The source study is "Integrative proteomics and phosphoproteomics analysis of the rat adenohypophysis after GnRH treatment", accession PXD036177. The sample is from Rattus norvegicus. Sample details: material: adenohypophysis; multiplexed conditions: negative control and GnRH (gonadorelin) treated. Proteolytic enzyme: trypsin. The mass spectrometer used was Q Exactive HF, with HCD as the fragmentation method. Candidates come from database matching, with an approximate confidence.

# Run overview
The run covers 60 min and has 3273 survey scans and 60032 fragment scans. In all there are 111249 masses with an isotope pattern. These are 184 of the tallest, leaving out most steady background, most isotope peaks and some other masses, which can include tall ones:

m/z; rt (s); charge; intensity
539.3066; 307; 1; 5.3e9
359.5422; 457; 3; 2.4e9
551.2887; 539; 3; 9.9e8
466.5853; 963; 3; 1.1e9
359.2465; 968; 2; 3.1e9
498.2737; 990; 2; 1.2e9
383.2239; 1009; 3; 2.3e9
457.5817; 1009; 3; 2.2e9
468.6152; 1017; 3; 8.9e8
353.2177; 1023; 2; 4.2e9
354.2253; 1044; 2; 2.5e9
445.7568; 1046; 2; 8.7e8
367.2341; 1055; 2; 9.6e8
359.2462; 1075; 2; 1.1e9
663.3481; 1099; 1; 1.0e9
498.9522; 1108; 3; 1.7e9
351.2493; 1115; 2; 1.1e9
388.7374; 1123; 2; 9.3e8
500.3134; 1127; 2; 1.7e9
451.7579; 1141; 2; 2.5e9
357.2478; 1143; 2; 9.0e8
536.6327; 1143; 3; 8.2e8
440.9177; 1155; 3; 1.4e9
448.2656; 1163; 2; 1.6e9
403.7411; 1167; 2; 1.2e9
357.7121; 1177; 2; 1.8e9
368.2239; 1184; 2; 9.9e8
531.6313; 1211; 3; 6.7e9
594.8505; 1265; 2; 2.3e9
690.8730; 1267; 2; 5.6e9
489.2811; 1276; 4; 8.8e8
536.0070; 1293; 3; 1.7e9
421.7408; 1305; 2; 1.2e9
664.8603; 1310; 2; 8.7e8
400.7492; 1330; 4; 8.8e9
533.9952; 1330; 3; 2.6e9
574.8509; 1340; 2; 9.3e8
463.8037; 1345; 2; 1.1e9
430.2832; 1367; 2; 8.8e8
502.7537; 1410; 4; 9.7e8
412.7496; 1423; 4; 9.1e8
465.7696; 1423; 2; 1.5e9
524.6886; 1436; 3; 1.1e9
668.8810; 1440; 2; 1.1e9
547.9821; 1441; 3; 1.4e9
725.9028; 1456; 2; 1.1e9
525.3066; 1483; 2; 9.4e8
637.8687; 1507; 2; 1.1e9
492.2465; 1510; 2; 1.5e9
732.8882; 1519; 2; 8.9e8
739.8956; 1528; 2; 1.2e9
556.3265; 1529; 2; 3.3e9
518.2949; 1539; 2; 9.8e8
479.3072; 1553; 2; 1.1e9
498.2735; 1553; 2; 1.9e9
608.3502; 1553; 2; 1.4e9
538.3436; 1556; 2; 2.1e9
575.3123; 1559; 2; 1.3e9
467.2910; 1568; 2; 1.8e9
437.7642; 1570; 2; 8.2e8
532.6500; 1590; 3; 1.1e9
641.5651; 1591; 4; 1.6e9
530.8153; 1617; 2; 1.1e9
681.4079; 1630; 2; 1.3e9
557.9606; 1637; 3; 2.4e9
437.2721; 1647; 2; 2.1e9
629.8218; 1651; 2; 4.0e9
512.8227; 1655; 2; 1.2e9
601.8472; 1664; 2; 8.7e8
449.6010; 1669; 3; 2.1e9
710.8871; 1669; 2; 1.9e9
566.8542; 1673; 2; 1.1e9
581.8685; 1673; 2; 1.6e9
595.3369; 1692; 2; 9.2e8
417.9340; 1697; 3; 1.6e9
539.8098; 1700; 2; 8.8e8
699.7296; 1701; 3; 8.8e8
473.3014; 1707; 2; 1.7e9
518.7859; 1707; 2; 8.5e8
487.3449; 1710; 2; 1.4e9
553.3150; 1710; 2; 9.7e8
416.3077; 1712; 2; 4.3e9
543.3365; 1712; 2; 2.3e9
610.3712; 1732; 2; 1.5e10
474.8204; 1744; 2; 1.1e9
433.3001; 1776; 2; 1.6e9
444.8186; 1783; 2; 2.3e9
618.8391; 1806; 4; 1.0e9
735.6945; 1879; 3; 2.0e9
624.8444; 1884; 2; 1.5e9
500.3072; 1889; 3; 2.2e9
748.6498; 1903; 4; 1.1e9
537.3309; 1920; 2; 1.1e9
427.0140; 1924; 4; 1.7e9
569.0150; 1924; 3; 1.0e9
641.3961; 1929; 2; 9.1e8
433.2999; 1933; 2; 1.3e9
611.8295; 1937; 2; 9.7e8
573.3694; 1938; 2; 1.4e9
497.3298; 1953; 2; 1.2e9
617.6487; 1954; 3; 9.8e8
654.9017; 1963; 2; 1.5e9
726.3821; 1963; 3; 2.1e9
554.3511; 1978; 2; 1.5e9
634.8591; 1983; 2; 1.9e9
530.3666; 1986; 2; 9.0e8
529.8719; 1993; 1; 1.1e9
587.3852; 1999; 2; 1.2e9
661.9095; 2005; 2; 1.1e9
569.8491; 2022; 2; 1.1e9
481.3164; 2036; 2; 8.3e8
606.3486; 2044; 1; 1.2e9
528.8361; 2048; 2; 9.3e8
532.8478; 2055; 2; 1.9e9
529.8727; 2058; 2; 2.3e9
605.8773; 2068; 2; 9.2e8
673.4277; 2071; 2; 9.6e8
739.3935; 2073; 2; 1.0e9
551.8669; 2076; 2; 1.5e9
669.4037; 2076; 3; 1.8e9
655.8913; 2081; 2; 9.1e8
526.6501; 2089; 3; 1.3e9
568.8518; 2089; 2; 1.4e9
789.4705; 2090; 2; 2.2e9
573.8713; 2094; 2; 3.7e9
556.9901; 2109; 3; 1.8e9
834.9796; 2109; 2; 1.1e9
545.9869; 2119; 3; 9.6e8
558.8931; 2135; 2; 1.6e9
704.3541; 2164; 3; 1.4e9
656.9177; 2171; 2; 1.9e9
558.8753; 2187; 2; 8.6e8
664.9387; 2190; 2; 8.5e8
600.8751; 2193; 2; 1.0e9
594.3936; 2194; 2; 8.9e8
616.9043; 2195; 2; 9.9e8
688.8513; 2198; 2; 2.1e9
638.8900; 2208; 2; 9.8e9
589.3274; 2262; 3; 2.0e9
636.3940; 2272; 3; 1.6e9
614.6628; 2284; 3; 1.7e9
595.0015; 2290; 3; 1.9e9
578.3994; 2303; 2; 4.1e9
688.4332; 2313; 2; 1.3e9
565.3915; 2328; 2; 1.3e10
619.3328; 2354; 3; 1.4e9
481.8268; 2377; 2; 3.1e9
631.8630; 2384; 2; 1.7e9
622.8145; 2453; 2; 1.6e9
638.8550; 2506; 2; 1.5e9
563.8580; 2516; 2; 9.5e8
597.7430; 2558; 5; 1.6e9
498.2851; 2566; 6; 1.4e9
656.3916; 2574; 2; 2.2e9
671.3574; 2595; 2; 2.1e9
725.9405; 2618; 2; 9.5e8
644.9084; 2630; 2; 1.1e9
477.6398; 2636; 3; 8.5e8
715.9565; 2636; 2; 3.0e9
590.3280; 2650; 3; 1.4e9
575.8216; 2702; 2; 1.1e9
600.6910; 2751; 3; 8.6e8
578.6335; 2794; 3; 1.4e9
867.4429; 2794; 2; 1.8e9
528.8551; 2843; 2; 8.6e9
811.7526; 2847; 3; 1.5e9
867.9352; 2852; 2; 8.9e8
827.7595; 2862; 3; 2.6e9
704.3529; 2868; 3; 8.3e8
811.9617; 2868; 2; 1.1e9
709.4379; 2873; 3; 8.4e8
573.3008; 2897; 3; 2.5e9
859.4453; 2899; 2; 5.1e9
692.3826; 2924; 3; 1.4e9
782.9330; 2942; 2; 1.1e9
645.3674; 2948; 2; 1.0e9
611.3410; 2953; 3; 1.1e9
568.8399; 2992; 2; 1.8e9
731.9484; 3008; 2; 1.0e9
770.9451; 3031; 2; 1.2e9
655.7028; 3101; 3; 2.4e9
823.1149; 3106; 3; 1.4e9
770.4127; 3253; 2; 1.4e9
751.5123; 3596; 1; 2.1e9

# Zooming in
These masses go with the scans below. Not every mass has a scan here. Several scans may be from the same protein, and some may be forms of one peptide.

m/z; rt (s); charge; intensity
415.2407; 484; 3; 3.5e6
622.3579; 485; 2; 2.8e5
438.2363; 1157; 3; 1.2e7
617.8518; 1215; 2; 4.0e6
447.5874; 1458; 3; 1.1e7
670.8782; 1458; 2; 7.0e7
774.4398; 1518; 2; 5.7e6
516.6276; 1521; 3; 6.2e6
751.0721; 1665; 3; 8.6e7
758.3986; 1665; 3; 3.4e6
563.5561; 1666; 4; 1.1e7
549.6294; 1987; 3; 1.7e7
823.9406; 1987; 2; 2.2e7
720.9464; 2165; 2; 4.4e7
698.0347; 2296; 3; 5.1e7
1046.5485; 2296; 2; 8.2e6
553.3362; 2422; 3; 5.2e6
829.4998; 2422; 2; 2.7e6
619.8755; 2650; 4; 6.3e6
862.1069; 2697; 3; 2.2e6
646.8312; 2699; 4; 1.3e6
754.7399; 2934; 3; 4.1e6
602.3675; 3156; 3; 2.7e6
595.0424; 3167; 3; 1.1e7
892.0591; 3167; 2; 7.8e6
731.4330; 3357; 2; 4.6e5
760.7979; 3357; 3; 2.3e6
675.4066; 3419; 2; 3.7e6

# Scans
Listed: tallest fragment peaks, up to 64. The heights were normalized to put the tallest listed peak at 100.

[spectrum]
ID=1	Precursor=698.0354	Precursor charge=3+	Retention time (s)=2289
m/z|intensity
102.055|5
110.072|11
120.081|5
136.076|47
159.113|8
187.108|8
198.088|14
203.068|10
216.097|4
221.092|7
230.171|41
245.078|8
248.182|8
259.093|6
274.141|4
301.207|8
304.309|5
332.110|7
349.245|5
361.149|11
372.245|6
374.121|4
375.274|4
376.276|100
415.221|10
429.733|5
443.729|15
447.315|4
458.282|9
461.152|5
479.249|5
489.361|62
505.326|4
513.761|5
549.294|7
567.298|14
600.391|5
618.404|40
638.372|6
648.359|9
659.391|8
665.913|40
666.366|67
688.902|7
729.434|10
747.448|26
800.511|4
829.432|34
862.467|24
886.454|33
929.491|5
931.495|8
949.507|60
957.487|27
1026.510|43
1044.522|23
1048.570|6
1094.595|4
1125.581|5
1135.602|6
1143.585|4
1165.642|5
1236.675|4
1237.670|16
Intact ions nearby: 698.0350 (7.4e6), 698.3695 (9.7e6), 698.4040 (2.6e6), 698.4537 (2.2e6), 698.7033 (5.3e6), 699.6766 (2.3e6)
Match: [TMT6plex]-YSSVYGASVSDEELK[TMT6plex]
Certainty: 99%
From: Coiled-coil-helix-coiled-coil-helix domain containing 3 (Chchd3, A0A8I6AD55)
Identified fragments: 102.055 immonium E, 136.076 immonium Y, 159.113 int SV-28, 187.108 int SV, 198.088 int GAS-18, 203.068 int SD, 216.097 int GAS, 221.092 int YG, 230.171 intact tag, 245.078 int DE, 259.093 int EE, 274.141 int SSV, 332.110 int SDE, 374.121 int DEE, 376.276 y1, 461.152 int SDEE, 489.361 y2, 549.294 b3-18, 567.298 b3, 600.391 y3-18, 618.404 y3, 638.372 a4, 648.359 b4-18, 666.366 b4, 729.434 y4-18, 747.448 y4, 829.432 b5, 862.467 y5, 886.454 b6, 929.491 a7, 931.495 y6-18, 949.507 y6, 957.487 b7, 1026.510 b8-18, 1044.522 b8, 1048.570 y7, 1125.581 b9-18, 1135.602 y8, 1143.585 b9

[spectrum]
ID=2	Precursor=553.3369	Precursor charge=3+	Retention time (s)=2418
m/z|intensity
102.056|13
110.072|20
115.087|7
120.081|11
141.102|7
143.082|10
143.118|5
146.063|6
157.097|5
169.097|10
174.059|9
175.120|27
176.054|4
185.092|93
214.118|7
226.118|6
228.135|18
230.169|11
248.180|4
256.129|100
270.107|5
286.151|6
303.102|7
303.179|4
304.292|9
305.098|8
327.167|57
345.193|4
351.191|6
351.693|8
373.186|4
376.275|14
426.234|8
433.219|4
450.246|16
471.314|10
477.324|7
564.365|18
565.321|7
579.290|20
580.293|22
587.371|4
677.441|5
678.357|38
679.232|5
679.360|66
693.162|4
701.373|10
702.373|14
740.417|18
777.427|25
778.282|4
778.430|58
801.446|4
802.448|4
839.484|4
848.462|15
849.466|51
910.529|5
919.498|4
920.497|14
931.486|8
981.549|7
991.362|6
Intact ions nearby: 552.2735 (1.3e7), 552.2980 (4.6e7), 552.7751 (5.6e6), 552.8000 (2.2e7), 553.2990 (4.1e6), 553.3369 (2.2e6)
Match: [TMT6plex]-LQPGDVAAISTK[TMT6plex]
Certainty: 90%
From: SKI2 subunit of superkiller complex (Skic2, A0ABK0KVJ4)
Identified fragments: 230.169 intact tag, 376.275 y1, 471.314 b2, 477.324 y2, 677.441 y4, 740.417 b5, 839.484 b6, 910.529 b7, 981.549 b8

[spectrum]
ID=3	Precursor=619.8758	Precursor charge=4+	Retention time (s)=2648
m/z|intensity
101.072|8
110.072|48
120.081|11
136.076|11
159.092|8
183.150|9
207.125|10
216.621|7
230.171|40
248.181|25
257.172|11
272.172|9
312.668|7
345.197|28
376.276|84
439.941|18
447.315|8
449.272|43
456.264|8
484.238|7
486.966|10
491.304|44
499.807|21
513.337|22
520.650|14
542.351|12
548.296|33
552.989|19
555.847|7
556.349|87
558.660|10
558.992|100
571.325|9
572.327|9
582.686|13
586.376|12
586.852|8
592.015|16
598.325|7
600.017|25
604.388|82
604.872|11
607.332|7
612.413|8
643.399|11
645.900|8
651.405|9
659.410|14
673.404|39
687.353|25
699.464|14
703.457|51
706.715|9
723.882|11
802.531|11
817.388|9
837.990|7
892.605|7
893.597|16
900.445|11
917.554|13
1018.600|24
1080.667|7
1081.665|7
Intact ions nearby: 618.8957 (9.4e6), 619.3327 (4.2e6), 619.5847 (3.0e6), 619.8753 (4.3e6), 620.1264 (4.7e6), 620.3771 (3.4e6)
Match: [TMT6plex]-QK[TMT6plex]PEGLPHITDVVLDK[TMT6plex]
Certainty: 99%
From: Eukaryotic translation initiation factor 4 gamma 1 (Eif4g1, D3ZU13)
Identified fragments: 101.072 immonium Q, 110.072 immonium H, 230.171 intact tag, 376.276 y1, 449.272 b8^3, 486.966 b9^3, 491.304 y2, 499.807 b5^2, 520.650 b10^3, 556.349 b6^2, 558.992 b11^3, 586.376 y3-18, 592.015 b12^3, 604.388 y3, 604.872 b7^2, 673.404 b8^2, 703.457 y4, 802.531 y5, 837.990 b11^2, 917.554 y6, 1018.600 y7

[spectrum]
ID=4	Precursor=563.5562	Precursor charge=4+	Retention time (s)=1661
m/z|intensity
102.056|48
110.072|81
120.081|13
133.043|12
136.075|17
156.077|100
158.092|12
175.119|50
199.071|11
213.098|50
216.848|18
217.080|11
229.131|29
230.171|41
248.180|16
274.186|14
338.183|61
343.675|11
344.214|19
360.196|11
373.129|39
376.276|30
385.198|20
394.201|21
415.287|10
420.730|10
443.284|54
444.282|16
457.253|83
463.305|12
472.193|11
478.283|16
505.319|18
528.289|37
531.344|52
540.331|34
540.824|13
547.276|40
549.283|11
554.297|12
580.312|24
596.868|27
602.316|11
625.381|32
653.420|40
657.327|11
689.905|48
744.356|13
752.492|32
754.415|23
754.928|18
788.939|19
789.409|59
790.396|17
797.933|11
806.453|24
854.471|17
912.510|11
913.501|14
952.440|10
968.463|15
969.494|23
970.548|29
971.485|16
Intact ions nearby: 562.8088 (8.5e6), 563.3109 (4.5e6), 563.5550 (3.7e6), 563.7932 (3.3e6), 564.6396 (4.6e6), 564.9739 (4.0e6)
Match: [TMT6plex]-K[TMT6plex]VEYTLGEESEAPGQR
Certainty: 99%
From: Eukaryotic translation initiation factor 4 gamma 1 (Eif4g1, D3ZU13)
Identified fragments: 102.056 immonium E, 136.075 immonium Y, 158.092 y1-17, 175.119 y1, 229.131 y4^2, 230.171 intact tag, 360.196 y3, 457.253 y4, 528.289 y5, 540.331 b5^2, 596.868 b6^2, 625.381 b7^2, 657.327 y6, 689.905 b8^2, 744.356 y7, 754.415 b9^2, 788.939 b10-18^2, 797.933 b10^2

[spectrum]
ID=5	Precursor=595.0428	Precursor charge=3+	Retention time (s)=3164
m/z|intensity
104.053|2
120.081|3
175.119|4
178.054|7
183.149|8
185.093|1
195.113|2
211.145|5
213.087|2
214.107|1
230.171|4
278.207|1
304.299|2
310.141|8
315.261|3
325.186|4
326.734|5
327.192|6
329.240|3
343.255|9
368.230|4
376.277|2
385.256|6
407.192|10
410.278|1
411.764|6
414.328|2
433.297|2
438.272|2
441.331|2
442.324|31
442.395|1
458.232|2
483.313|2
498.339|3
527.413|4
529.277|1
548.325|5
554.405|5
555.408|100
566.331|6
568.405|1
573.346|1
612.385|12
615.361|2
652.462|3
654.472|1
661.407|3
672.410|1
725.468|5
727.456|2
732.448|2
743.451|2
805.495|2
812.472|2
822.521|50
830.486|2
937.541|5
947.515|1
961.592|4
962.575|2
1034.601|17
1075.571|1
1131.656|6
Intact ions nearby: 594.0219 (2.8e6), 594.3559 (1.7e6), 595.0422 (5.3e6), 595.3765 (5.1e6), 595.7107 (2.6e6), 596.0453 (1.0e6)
Match: [TMT6plex]-LVLPPPDPLNLPLR
Certainty: 99%
From: SKI2 subunit of superkiller complex (Skic2, A0ABK0KVJ4)
Identified fragments: 175.119 y1, 183.149 int LP-28, 185.093 int PD-28, 195.113 int PP, 211.145 int LP, 213.087 int PD, 230.171 intact tag, 310.141 int PPD, 315.261 a1, 325.186 int PLN, 343.255 b1, 368.230 y3-17, 385.256 y3, 407.192 int PPPD, 411.764 y7^2, 414.328 a2, 438.272 int PLNL, 442.324 b2, 498.339 y4, 527.413 a3, 555.408 b3, 566.331 y10^2, 612.385 y5, 652.462 b4, 725.468 y6, 805.495 y7-17, 822.521 y7, 937.541 y8, 961.592 b7, 1034.601 y9, 1131.656 y10

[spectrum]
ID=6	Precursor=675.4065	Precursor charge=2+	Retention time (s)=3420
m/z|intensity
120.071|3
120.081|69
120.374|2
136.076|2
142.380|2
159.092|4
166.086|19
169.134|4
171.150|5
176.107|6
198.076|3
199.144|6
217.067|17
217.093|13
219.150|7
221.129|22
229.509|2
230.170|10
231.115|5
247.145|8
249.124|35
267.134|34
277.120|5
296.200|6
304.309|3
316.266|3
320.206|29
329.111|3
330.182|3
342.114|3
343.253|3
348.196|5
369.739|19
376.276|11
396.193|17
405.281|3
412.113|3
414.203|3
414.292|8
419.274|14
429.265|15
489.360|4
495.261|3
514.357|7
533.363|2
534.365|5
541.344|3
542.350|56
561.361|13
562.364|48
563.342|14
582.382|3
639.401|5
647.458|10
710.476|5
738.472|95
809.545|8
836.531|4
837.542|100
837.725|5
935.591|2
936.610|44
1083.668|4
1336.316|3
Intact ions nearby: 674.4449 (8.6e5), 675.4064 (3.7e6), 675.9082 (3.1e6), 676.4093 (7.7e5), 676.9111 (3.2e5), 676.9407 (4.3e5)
Match: [TMT6plex]-AQLPVVVFTF
Certainty: 99%
From: SKI2 subunit of superkiller complex (Skic2, A0ABK0KVJ4)
Identified fragments: 120.081 immonium F, 166.086 y1, 171.150 int VV-28, 199.144 int VV, 219.150 int VF-28, 230.170 intact tag, 247.145 int VF, 249.124 y2-18, 267.134 y2, 396.193 y3-18, 414.203 y3, 429.265 b2, 495.261 y4-18, 514.357 a3, 542.350 b3, 639.401 b4, 710.476 a5, 738.472 b5, 809.545 a6, 837.542 b6, 936.610 b7, 1083.668 b8

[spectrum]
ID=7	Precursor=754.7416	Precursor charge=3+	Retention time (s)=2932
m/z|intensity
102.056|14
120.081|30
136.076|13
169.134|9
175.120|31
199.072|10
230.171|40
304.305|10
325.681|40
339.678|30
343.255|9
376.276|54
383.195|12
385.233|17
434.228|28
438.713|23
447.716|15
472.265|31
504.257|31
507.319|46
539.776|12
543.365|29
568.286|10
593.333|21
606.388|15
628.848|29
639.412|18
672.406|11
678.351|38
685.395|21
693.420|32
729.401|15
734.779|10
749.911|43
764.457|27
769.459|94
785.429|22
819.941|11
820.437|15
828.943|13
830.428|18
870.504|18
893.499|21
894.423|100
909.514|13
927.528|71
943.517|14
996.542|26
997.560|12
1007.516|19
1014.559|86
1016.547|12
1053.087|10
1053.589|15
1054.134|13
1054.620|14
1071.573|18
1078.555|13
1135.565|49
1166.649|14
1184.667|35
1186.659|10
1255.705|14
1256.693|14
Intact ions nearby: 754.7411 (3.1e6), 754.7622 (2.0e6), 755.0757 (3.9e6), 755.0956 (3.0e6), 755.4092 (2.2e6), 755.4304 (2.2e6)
Match: [TMT6plex]-GM[Oxidation]PFSELAGLSGTPEGLVVR
Certainty: 99%
From: SKI2 subunit of superkiller complex (Skic2, A0ABK0KVJ4)
Identified fragments: 102.056 immonium E, 120.081 immonium F, 175.120 y1, 230.171 intact tag, 385.233 y7^2, 434.228 b2, 543.365 y5, 672.406 y6, 678.351 b4, 769.459 y7, 830.428 b6-64, 870.504 y8, 894.423 b6, 909.514 y9-18, 927.528 y9, 943.517 b7-64, 996.542 y10-18, 1007.516 b7, 1014.559 y10, 1071.573 b9-64, 1078.555 b8, 1135.565 b9, 1166.649 y12-18, 1184.667 y12, 1255.705 y13
Apparently also in the isolation window: [TMT6plex]-TIRPMDIEAIEASVMK[TMT6plex] [z=3] - 376.276 y1, 507.319 y2, 606.388 y3, 693.420 y4, 764.457 y5, 893.499 y6, 1256.693 b9

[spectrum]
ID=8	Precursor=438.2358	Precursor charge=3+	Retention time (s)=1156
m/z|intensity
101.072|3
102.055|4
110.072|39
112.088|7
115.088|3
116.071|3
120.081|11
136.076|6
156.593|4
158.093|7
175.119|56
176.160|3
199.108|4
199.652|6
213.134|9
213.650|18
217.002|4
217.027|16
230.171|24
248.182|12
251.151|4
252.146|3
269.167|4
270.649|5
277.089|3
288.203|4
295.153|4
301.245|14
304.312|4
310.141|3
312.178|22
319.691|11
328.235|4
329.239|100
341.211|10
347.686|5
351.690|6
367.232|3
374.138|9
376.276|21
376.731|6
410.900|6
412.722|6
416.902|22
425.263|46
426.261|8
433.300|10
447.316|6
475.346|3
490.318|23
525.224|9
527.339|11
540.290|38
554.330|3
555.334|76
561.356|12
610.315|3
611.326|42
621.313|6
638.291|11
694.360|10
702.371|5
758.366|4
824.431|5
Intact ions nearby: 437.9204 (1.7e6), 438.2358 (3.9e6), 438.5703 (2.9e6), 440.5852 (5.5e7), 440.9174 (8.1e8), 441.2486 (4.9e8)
Match: [TMT6plex]-VPEM[Oxidation]ADLHR
Certainty: 99%
From: SKI2 subunit of superkiller complex (Skic2, A0ABK0KVJ4)
Identified fragments: 102.055 immonium E, 110.072 immonium H, 112.088 immonium R-17, 156.593 y2^2, 158.093 y1-17, 175.119 y1, 213.134 y3^2, 230.171 intact tag, 251.151 int LH, 270.649 y4^2, 295.153 y2-17, 301.245 a1, 312.178 y2, 329.239 b1, 374.138 int PEM[Oxidation], 416.902 precursor-64^3, 425.263 y3, 527.339 a3, 540.290 y4, 555.334 b3, 611.326 y5, 694.360 y6-64, 702.371 b4, 758.366 y6

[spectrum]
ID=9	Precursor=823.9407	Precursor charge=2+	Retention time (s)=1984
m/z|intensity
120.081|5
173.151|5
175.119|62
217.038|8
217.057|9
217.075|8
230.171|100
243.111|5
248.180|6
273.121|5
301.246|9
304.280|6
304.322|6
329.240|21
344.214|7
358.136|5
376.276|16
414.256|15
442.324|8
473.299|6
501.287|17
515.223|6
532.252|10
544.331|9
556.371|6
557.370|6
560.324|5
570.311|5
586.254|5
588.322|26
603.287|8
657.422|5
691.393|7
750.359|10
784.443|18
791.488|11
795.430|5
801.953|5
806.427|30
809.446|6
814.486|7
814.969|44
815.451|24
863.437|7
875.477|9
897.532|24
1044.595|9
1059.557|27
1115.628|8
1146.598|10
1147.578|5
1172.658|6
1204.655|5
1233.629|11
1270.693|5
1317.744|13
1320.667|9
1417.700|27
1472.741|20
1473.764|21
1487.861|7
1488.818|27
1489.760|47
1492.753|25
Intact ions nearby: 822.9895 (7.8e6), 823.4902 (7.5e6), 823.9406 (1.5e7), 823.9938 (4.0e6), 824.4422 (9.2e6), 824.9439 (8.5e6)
Match: [TMT6plex]-PSSSPVIFAGGQDR
Certainty: 99%
From: Poly(rC) binding protein 2 (Pcbp2, A0A8I6AP00)
Identified fragments: 120.081 immonium F, 175.119 y1, 230.171 intact tag, 243.111 int GGQ, 273.121 y2-17, 358.136 int GGQD, 414.256 b2, 473.299 a3, 501.287 b3, 515.223 y5-17, 532.252 y5, 560.324 a4, 570.311 b4-18, 586.254 y6-17, 588.322 b4, 603.287 y6, 750.359 y7, 784.443 b6, 863.437 y8, 897.532 b7, 1044.595 b8, 1059.557 y10, 1115.628 b9, 1146.598 y11, 1172.658 b10, 1233.629 y12, 1320.667 y13, 1472.741 b13

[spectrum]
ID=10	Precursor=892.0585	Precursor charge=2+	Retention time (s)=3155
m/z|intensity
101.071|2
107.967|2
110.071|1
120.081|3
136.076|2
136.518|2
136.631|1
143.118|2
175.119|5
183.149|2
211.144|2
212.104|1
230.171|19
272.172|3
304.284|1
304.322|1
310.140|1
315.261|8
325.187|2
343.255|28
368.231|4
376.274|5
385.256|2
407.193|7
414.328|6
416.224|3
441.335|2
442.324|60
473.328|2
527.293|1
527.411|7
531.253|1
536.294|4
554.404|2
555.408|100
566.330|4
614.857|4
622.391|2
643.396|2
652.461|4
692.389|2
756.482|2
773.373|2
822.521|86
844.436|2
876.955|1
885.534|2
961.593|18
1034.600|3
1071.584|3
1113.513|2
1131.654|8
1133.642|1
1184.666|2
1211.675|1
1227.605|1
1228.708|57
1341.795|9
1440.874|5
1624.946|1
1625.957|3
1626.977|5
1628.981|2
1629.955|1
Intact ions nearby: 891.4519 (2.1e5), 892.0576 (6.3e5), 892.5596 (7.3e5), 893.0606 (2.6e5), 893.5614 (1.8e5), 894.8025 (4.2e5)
The same neutral mass as scan 5, at another charge and at about the same time. The peaks in common include that scan's b4, b7, y1, y3, y7, y9, y10 and y10^2.
Match: [TMT6plex]-LVLPPPDPLNLPLR
Certainty: 99%
From: SKI2 subunit of superkiller complex (Skic2, A0ABK0KVJ4)
Identified fragments: 175.119 y1, 183.149 int LP-28, 211.144 int LP, 230.171 intact tag, 310.140 int PPD, 315.261 a1, 325.187 int PLN, 343.255 b1, 368.231 y3-17, 385.256 y3, 407.193 int PPPD, 414.328 a2, 442.324 b2, 527.411 a3, 555.408 b3, 566.330 y10^2, 614.857 y11^2, 652.461 b4, 822.521 y7, 961.593 b7, 1034.600 y9, 1131.654 y10, 1211.675 y11-17, 1228.708 y11, 1341.795 y12

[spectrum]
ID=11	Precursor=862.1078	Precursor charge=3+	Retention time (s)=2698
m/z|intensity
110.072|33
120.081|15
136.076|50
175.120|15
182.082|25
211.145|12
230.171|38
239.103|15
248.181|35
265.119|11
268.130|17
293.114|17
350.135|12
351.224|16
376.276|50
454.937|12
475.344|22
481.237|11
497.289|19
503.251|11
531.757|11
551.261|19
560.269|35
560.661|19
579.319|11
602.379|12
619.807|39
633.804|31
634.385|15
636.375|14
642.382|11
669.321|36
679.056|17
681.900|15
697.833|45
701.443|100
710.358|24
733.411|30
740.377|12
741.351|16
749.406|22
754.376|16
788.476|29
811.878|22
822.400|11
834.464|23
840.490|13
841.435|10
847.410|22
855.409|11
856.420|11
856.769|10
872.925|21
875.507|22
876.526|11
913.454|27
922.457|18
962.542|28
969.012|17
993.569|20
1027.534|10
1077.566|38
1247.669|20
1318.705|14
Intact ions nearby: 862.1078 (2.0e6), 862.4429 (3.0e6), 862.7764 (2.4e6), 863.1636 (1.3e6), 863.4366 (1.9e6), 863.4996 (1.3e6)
Match: [TMT6plex]-FAMMHGGTGFAGIDSSSPEVK[TMT6plex]
Certainty: 99%
From: a variant or close relative of Poly(rC) binding protein 2 (Pcbp2, A0A8I6AP00)
Identified fragments: 110.072 immonium H, 120.081 immonium F, 230.171 intact tag, 351.224 y4^2, 376.276 y1, 475.344 y2, 481.237 b7^2, 531.757 b8^2, 551.261 b9-18^2, 560.269 b9^2, 579.319 b3, 633.804 b10^2, 669.321 b11^2, 697.833 b12^2, 701.443 y4, 710.358 b4, 754.376 b13^2, 788.476 y5, 811.878 b14^2, 847.410 b5, 855.409 b15^2, 856.420 precursor-17^3, 875.507 y6, 962.542 y7, 1077.566 y8, 1247.669 y10, 1318.705 y11

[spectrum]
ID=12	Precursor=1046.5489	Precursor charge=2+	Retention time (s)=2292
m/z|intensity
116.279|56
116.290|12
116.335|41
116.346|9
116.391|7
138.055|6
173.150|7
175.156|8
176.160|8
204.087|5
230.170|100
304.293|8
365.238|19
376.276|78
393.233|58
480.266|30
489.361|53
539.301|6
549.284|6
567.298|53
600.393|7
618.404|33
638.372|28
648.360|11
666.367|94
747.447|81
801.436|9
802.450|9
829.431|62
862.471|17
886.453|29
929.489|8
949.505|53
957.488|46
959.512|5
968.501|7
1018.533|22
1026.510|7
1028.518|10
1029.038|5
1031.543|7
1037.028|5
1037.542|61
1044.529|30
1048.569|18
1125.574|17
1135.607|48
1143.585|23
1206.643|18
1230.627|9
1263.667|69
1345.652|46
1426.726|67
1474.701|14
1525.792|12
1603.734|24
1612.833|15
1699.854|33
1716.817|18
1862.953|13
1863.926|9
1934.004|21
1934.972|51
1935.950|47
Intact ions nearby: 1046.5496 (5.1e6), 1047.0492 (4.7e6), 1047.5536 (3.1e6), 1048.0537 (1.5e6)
The same neutral mass as scan 1, at another charge and at about the same time. Recurring here: scan 1's y1, y2, y3, y4, y5, y6, y7 and y8.
Match: [TMT6plex]-YSSVYGASVSDEELK[TMT6plex]
Certainty: 99%
From: Coiled-coil-helix-coiled-coil-helix domain containing 3 (Chchd3, A0A8I6AD55)
Identified fragments: 230.170 intact tag, 365.238 a1, 376.276 y1, 393.233 b1, 480.266 b2, 489.361 y2, 539.301 a3, 549.284 b3-18, 567.298 b3, 600.393 y3-18, 618.404 y3, 638.372 a4, 648.360 b4-18, 666.367 b4, 747.447 y4, 801.436 a5, 829.431 b5, 862.471 y5, 886.453 b6, 929.489 a7, 949.505 y6, 957.488 b7, 1026.510 b8-18, 1031.543 y7-17, 1037.542 precursor-18^2, 1044.529 b8, 1048.569 y7, 1125.574 b9-18, 1135.607 y8, 1143.585 b9, 1206.643 y9, 1230.627 b10, 1263.667 y10, 1345.652 b11, 1426.726 y11, 1474.701 b12, 1525.792 y12, 1603.734 b13, 1612.833 y13, 1699.854 y14, 1716.817 b14

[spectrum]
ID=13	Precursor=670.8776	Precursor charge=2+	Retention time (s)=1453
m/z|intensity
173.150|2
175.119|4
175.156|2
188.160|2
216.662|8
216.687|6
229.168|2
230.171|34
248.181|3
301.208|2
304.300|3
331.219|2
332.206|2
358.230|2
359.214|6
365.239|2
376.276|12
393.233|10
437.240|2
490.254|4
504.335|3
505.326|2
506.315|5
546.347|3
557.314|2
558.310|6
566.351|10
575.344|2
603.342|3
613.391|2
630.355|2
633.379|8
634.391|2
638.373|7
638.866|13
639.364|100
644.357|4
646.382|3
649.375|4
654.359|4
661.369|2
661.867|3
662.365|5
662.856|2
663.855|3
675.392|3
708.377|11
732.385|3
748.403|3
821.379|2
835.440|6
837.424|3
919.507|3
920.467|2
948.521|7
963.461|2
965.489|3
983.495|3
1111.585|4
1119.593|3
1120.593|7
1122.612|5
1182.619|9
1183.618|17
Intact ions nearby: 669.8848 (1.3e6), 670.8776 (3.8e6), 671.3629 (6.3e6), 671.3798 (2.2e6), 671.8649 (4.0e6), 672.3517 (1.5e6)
Match: [TMT6plex]-YLSDEQK[TMT6plex]
Certainty: 99%
From: Eukaryotic translation initiation factor 4 gamma 1 (Eif4g1, D3ZU13)
Identified fragments: 230.171 intact tag, 365.239 a1, 376.276 y1, 393.233 b1, 504.335 y2, 506.315 b2, 575.344 b3-18, 633.379 y3, 661.867 precursor-18^2, 662.365 precursor-17^2, 708.377 b4, 748.403 y4, 835.440 y5, 837.424 b5, 948.521 y6

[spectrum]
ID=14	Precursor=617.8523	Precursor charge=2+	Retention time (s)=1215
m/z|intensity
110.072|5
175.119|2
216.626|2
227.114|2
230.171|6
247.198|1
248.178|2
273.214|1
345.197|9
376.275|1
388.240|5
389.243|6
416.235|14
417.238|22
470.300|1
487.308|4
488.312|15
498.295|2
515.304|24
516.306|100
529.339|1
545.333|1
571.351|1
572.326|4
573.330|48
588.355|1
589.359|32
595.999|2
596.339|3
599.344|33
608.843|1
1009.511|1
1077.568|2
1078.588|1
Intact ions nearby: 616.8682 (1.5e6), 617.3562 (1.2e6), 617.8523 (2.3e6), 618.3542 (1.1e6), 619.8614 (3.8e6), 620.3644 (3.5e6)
Match: [TMT6plex]-SQLLSSSQR
Certainty: 60%
Close rivals: [TMT6plex]-ASVTFLDPR (5%)
From: Structure-specific endonuclease subunit SLX4 (Slx4, F1LU18), if the peptide is right
Identified fragments, assuming the first: 175.119 y1, 230.171 intact tag, 608.843 precursor-18^2

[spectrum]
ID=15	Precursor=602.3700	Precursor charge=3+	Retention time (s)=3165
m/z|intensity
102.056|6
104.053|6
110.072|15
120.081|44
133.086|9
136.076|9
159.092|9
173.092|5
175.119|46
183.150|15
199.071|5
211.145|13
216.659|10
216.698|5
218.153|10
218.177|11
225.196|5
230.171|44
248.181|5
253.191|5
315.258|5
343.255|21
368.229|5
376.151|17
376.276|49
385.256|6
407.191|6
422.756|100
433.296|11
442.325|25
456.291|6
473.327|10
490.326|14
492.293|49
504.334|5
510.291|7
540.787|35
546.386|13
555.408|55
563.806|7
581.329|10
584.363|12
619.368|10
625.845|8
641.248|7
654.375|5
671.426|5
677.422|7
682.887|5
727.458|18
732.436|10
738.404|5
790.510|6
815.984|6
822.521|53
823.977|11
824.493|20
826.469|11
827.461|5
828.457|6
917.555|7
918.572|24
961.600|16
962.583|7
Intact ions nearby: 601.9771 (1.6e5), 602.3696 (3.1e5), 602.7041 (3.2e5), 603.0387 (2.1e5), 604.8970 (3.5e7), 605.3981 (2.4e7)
Match: [TMT6plex]-LVLPPPDPLNLPLR with a sodium ion in place of a proton (+21.982 Da) (unlocalised)
Certainty: 40%
From: SKI2 subunit of superkiller complex (Skic2, A0ABK0KVJ4), if the peptide is right
Identified fragments: 175.119 y1, 230.171 intact tag, 315.258 a1, 343.255 b1, 368.229 y3-17, 385.256 y3, 442.325 b2, 555.408 b3, 625.845 y11^2, 822.521 y7

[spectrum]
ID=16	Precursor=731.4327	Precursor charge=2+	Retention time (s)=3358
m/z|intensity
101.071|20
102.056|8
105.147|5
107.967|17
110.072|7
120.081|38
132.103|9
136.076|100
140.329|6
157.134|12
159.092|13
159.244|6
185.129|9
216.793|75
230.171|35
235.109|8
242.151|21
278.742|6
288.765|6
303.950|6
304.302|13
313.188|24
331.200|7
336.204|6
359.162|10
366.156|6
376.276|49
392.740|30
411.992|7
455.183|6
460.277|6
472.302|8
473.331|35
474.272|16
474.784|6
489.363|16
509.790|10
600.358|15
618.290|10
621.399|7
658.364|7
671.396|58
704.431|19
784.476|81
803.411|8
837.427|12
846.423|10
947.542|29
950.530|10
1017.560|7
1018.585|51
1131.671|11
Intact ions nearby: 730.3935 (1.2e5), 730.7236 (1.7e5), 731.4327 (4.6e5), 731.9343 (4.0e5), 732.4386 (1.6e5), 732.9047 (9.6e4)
Match: [TMT6plex]-ELQALYALQAL
Certainty: 99%
From: Eukaryotic translation initiation factor 4 gamma 1 (Eif4g1, D3ZU13)
Identified fragments: 101.071 immonium Q, 102.056 immonium E, 132.103 y1, 136.076 immonium Y, 185.129 y2-18, 230.171 intact tag, 313.188 y3-18, 331.200 y3, 472.302 b2, 600.358 b3, 671.396 b4, 784.476 b5, 947.542 b6, 1018.585 b7, 1131.671 b8

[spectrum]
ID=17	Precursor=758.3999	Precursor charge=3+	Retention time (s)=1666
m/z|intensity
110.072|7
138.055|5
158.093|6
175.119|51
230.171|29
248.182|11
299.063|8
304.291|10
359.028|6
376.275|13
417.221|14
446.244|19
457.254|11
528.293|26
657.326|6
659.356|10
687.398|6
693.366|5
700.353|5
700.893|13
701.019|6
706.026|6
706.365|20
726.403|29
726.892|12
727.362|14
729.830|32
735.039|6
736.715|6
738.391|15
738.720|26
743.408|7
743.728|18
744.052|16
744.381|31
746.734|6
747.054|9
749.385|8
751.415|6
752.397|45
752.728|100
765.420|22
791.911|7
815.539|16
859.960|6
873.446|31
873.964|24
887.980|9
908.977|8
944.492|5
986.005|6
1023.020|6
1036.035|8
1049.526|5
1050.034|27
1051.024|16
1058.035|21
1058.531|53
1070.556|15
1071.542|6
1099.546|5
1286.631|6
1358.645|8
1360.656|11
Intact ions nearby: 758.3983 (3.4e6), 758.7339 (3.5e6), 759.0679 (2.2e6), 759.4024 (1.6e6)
Relative to scan 4, this peptide measures about 21.98 Da heavier. The peaks in common include that scan's y1, y4, y5 and y6. Moved by the same mass, divided by the ion's charge: that scan's b8^2 to 700.893, b9^2 to 765.420.
Match: [TMT6plex]-K[TMT6plex]VEYTLGEESEAPGQR + a sodium ion in place of a proton (+21.982 Da) (site open)
Certainty: 90%
From: Eukaryotic translation initiation factor 4 gamma 1 (Eif4g1, D3ZU13)
Identified fragments: 158.093 y1-17, 175.119 y1, 230.171 intact tag, 457.254 y4, 528.293 y5, 657.326 y6, 700.893 b8^2, 729.830 y13^2, 752.397 precursor-18^3, 752.728 precursor-17^3, 765.420 b9^2, 815.539 b3, 873.446 b11^2, 908.977 b12^2, 986.005 b14^2, 1050.034 b15^2

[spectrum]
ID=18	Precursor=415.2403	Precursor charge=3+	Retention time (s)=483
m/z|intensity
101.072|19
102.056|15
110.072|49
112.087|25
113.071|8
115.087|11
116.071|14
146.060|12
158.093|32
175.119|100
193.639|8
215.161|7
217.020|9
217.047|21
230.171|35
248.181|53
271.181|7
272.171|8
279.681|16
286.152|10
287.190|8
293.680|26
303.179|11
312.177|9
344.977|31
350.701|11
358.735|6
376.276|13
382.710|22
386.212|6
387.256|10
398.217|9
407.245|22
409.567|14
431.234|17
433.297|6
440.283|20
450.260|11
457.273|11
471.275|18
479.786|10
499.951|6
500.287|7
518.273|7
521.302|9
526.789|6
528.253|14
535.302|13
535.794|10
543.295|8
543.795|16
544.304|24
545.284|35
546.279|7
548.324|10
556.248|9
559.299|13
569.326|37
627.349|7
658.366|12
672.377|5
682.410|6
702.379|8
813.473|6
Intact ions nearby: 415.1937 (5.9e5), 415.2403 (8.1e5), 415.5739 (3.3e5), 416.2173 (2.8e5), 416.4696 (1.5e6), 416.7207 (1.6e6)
Match: [TMT6plex]-RAELNQQR
Certainty: 99%
From: [F-actin]-monooxygenase MICAL2 (Mical2, D4A1F2)
Identified fragments: 101.072 immonium Q, 102.056 immonium E, 112.087 immonium R-17, 158.093 y1-17, 175.119 y1, 193.639 b1^2, 230.171 intact tag, 286.152 y2-17, 293.680 b3^2, 303.179 y2, 407.245 b5^2, 409.567 precursor-17^3, 431.234 y3, 440.283 b2-17, 471.275 b6^2, 526.789 b7-17^2, 528.253 y4-17, 535.302 b7^2, 545.284 y4, 569.326 b3-17, 658.366 y5, 682.410 b4-17, 813.473 b5

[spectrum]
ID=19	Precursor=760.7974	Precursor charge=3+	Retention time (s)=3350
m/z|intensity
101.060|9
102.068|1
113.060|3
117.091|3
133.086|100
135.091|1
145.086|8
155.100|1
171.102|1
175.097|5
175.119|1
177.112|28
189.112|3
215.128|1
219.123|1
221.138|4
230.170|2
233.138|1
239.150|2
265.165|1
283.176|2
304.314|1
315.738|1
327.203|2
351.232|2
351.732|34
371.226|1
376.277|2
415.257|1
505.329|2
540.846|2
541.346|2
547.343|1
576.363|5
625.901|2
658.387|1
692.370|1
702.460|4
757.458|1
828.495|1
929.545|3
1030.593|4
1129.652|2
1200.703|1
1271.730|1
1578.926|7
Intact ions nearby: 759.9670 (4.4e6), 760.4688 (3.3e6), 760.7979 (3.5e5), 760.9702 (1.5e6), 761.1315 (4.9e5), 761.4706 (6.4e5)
Match: [TMT6plex]-K[TMT6plex]DPPLAAVTTAVQELLR
Certainty: 99%
From: SKI2 subunit of superkiller complex (Skic2, A0ABK0KVJ4)
Identified fragments: 175.119 y1, 230.170 intact tag, 351.732 b2^2, 505.329 b5^2, 540.846 b6^2, 541.346 b6^2 M+1, 576.363 b7^2, 625.901 b8^2, 658.387 y5, 702.460 b2, 757.458 y6, 828.495 y7, 929.545 y8, 1030.593 y9, 1129.652 y10, 1200.703 y11, 1271.730 y12, 1578.926 y15

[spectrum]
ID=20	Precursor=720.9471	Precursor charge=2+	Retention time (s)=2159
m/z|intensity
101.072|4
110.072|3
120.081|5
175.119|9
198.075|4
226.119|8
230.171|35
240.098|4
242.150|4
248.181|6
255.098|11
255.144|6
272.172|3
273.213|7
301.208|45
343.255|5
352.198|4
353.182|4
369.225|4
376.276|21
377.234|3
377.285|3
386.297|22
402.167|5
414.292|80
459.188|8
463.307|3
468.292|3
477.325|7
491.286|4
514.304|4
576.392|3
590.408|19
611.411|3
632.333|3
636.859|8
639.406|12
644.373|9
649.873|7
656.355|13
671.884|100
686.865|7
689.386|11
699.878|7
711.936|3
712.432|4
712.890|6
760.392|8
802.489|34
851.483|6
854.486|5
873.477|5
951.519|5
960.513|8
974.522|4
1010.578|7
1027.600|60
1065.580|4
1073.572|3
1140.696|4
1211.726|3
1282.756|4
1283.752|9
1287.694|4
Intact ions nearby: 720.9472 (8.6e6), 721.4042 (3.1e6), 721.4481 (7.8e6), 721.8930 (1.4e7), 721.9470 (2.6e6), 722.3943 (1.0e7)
Match: [TMT6plex]-AIPQPDLTK[TMT6plex]
Certainty: 99%
From: Poly(rC) binding protein 2 (Pcbp2, A0A8I6AP00)
Identified fragments: 101.072 immonium Q, 226.119 int PQ, 230.171 intact tag, 273.213 a1, 301.208 b1, 376.276 y1, 386.297 a2, 414.292 b2, 477.325 y2, 514.304 y7^2, 590.408 y3, 611.411 a4, 639.406 b4, 711.936 precursor-18^2, 712.432 precursor-17^2, 802.489 y5, 851.483 b6, 1010.578 y7-17, 1027.600 y7

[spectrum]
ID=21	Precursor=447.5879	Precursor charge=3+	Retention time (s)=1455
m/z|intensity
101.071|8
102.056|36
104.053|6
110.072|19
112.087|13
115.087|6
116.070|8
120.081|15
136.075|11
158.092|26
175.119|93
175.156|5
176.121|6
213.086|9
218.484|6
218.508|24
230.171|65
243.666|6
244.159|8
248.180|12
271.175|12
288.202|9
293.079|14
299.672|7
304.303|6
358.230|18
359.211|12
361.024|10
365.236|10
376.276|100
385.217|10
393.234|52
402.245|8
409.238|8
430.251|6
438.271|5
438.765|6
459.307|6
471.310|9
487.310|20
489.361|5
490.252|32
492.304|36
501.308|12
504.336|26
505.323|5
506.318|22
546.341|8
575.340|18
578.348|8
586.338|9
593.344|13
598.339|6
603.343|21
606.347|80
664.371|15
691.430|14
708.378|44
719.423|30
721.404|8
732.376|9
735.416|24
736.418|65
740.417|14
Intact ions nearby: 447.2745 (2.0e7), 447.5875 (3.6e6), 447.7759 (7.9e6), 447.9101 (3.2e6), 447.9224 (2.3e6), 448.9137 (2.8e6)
The same neutral mass as scan 13, in a different charge state and at about the same time. Shared peaks include that scan's b1, b2, b4, y1 and y2.
Match: [TMT6plex]-YLSDEQK[TMT6plex]
Certainty: 98%
From: Eukaryotic translation initiation factor 4 gamma 1 (Eif4g1, D3ZU13)
Identified fragments: 101.071 immonium Q, 102.056 immonium E, 136.075 immonium Y, 230.171 intact tag, 244.159 y2-17^2, 365.236 a1, 376.276 y1, 393.234 b1, 487.310 y2-17, 504.336 y2, 506.318 b2, 575.340 b3-18, 593.344 b3, 708.378 b4

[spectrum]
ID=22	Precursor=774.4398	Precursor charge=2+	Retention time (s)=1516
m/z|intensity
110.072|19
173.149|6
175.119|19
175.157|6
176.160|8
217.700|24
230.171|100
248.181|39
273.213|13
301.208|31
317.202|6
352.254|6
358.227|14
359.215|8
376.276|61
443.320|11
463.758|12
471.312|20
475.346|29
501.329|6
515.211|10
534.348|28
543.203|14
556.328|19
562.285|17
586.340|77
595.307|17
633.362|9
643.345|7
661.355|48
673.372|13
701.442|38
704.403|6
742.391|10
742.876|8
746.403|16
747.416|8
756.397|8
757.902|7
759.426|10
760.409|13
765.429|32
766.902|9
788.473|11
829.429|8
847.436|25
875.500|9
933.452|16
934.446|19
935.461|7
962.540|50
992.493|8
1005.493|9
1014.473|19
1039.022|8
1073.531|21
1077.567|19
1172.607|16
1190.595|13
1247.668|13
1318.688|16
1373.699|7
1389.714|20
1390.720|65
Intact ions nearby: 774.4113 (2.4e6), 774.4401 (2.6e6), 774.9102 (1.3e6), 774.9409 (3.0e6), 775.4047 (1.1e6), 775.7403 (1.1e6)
Against scan 11, the neutral mass is about 1036.44 Da lighter. Recurring here: that scan's y1, y2, y4, y5, y6, y7, y8 and y10.
Match: [TMT6plex]-AGIDSSSPEVK[TMT6plex]
Certainty: 99%
From: a variant or close relative of Poly(rC) binding protein 2 (Pcbp2, A0A8I6AP00)
Identified fragments: 230.171 intact tag, 273.213 a1, 301.208 b1, 358.227 b2, 376.276 y1, 443.320 a3, 471.312 b3, 475.346 y2, 586.340 b4, 673.372 b5, 701.442 y4, 742.391 b6-18, 760.409 b6, 765.429 precursor-18^2, 788.473 y5, 829.429 b7-18, 847.436 b7, 875.500 y6, 962.540 y7, 1073.531 b9, 1077.567 y8, 1172.607 b10, 1247.668 y10

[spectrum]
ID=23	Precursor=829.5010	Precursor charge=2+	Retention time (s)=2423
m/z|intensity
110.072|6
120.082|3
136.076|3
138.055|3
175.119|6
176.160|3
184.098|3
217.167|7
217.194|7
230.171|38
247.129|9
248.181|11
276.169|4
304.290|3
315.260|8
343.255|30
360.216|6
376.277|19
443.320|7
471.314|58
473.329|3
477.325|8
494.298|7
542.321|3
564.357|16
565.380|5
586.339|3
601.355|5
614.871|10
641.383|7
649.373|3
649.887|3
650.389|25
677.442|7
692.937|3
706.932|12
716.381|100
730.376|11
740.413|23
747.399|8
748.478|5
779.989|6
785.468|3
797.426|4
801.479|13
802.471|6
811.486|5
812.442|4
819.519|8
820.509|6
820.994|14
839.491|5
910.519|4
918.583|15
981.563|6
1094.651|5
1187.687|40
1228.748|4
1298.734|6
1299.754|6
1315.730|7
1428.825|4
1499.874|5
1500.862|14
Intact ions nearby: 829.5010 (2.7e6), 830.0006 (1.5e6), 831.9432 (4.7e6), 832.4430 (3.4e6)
The same neutral mass as scan 2, at another charge and at about the same time. Shared peaks include that scan's b2, b5, b6, b7, b8, y1, y2 and y4.
Match: [TMT6plex]-LQPGDVAAISTK[TMT6plex]
Certainty: 99%
From: SKI2 subunit of superkiller complex (Skic2, A0ABK0KVJ4)
Identified fragments: 230.171 intact tag, 315.260 a1, 343.255 b1, 376.277 y1, 443.320 a2, 471.314 b2, 477.325 y2, 564.357 y3, 649.373 y11-18^2, 677.442 y4, 740.413 b5, 748.478 y5, 811.486 a6, 819.519 y6, 820.994 precursor-17^2, 839.491 b6, 910.519 b7, 918.583 y7, 981.563 b8, 1094.651 b9, 1187.687 y10

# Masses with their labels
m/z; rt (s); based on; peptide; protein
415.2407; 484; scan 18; [TMT6plex]-RAELNQQR; Mical2
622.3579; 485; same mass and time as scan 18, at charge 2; [TMT6plex]-RAELNQQR; Mical2
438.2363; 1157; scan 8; [TMT6plex]-VPEM[Oxidation]ADLHR; Skic2
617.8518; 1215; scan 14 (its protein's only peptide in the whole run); [TMT6plex]-SQLLSSSQR (uncertain); Slx4, if the peptide is right (rests on one peptide)
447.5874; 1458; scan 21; [TMT6plex]-YLSDEQK[TMT6plex]; Eif4g1
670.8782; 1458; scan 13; [TMT6plex]-YLSDEQK[TMT6plex]; Eif4g1
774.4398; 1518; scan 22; [TMT6plex]-AGIDSSSPEVK[TMT6plex]; a variant or close relative of Pcbp2
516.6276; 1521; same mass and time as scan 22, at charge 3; [TMT6plex]-AGIDSSSPEVK[TMT6plex]; a variant or close relative of Pcbp2
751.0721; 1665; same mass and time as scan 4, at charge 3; [TMT6plex]-K[TMT6plex]VEYTLGEESEAPGQR; Eif4g1
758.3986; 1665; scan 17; [TMT6plex]-K[TMT6plex]VEYTLGEESEAPGQR with a sodium ion in place of a proton (+21.982 Da); the site is not settled; Eif4g1
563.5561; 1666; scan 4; [TMT6plex]-K[TMT6plex]VEYTLGEESEAPGQR; Eif4g1
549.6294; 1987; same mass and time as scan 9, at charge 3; [TMT6plex]-PSSSPVIFAGGQDR; Pcbp2
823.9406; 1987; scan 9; [TMT6plex]-PSSSPVIFAGGQDR; Pcbp2
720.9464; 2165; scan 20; [TMT6plex]-AIPQPDLTK[TMT6plex]; Pcbp2
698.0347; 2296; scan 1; [TMT6plex]-YSSVYGASVSDEELK[TMT6plex]; Chchd3
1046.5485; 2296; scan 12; [TMT6plex]-YSSVYGASVSDEELK[TMT6plex]; Chchd3
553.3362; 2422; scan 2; [TMT6plex]-LQPGDVAAISTK[TMT6plex]; Skic2
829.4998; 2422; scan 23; [TMT6plex]-LQPGDVAAISTK[TMT6plex]; Skic2
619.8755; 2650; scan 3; [TMT6plex]-QK[TMT6plex]PEGLPHITDVVLDK[TMT6plex]; Eif4g1
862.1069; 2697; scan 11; [TMT6plex]-FAMMHGGTGFAGIDSSSPEVK[TMT6plex]; a variant or close relative of Pcbp2
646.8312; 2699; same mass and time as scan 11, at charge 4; [TMT6plex]-FAMMHGGTGFAGIDSSSPEVK[TMT6plex]; a variant or close relative of Pcbp2
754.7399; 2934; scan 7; [TMT6plex]-GM[Oxidation]PFSELAGLSGTPEGLVVR; Skic2
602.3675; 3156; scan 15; [TMT6plex]-LVLPPPDPLNLPLR with a sodium ion in place of a proton (+21.982 Da); the site is not settled (only a guess); Skic2, if the peptide is right
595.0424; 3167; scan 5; [TMT6plex]-LVLPPPDPLNLPLR; Skic2
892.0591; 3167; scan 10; [TMT6plex]-LVLPPPDPLNLPLR; Skic2
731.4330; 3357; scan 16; [TMT6plex]-ELQALYALQAL; Eif4g1
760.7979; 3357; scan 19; [TMT6plex]-K[TMT6plex]DPPLAAVTTAVQELLR; Skic2
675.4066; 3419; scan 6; [TMT6plex]-AQLPVVVFTF; Skic2

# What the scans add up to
- Scans 2, 5, 6, 7, 8, 10, 19 and 23: 6 peptides of SKI2 subunit of superkiller complex (Skic2, A0ABK0KVJ4). These scans cover residues 7-20, 562-571, 720-728, 918-929, 952-968 and 1177-1196 of its 1244 residues. Scan 15 may belong here too.
- Scans 3, 4, 13, 16, 17 and 21: 4 peptides of Eukaryotic translation initiation factor 4 gamma 1 (Eif4g1, D3ZU13). These scans cover residues 630-645, 1420-1435 and 1513-1530 of its 1599 residues.
- Scans 9, 11, 20 and 22: 4 peptides of Poly(rC) binding protein 2 (Pcbp2, A0A8I6AP00) or of its close relatives.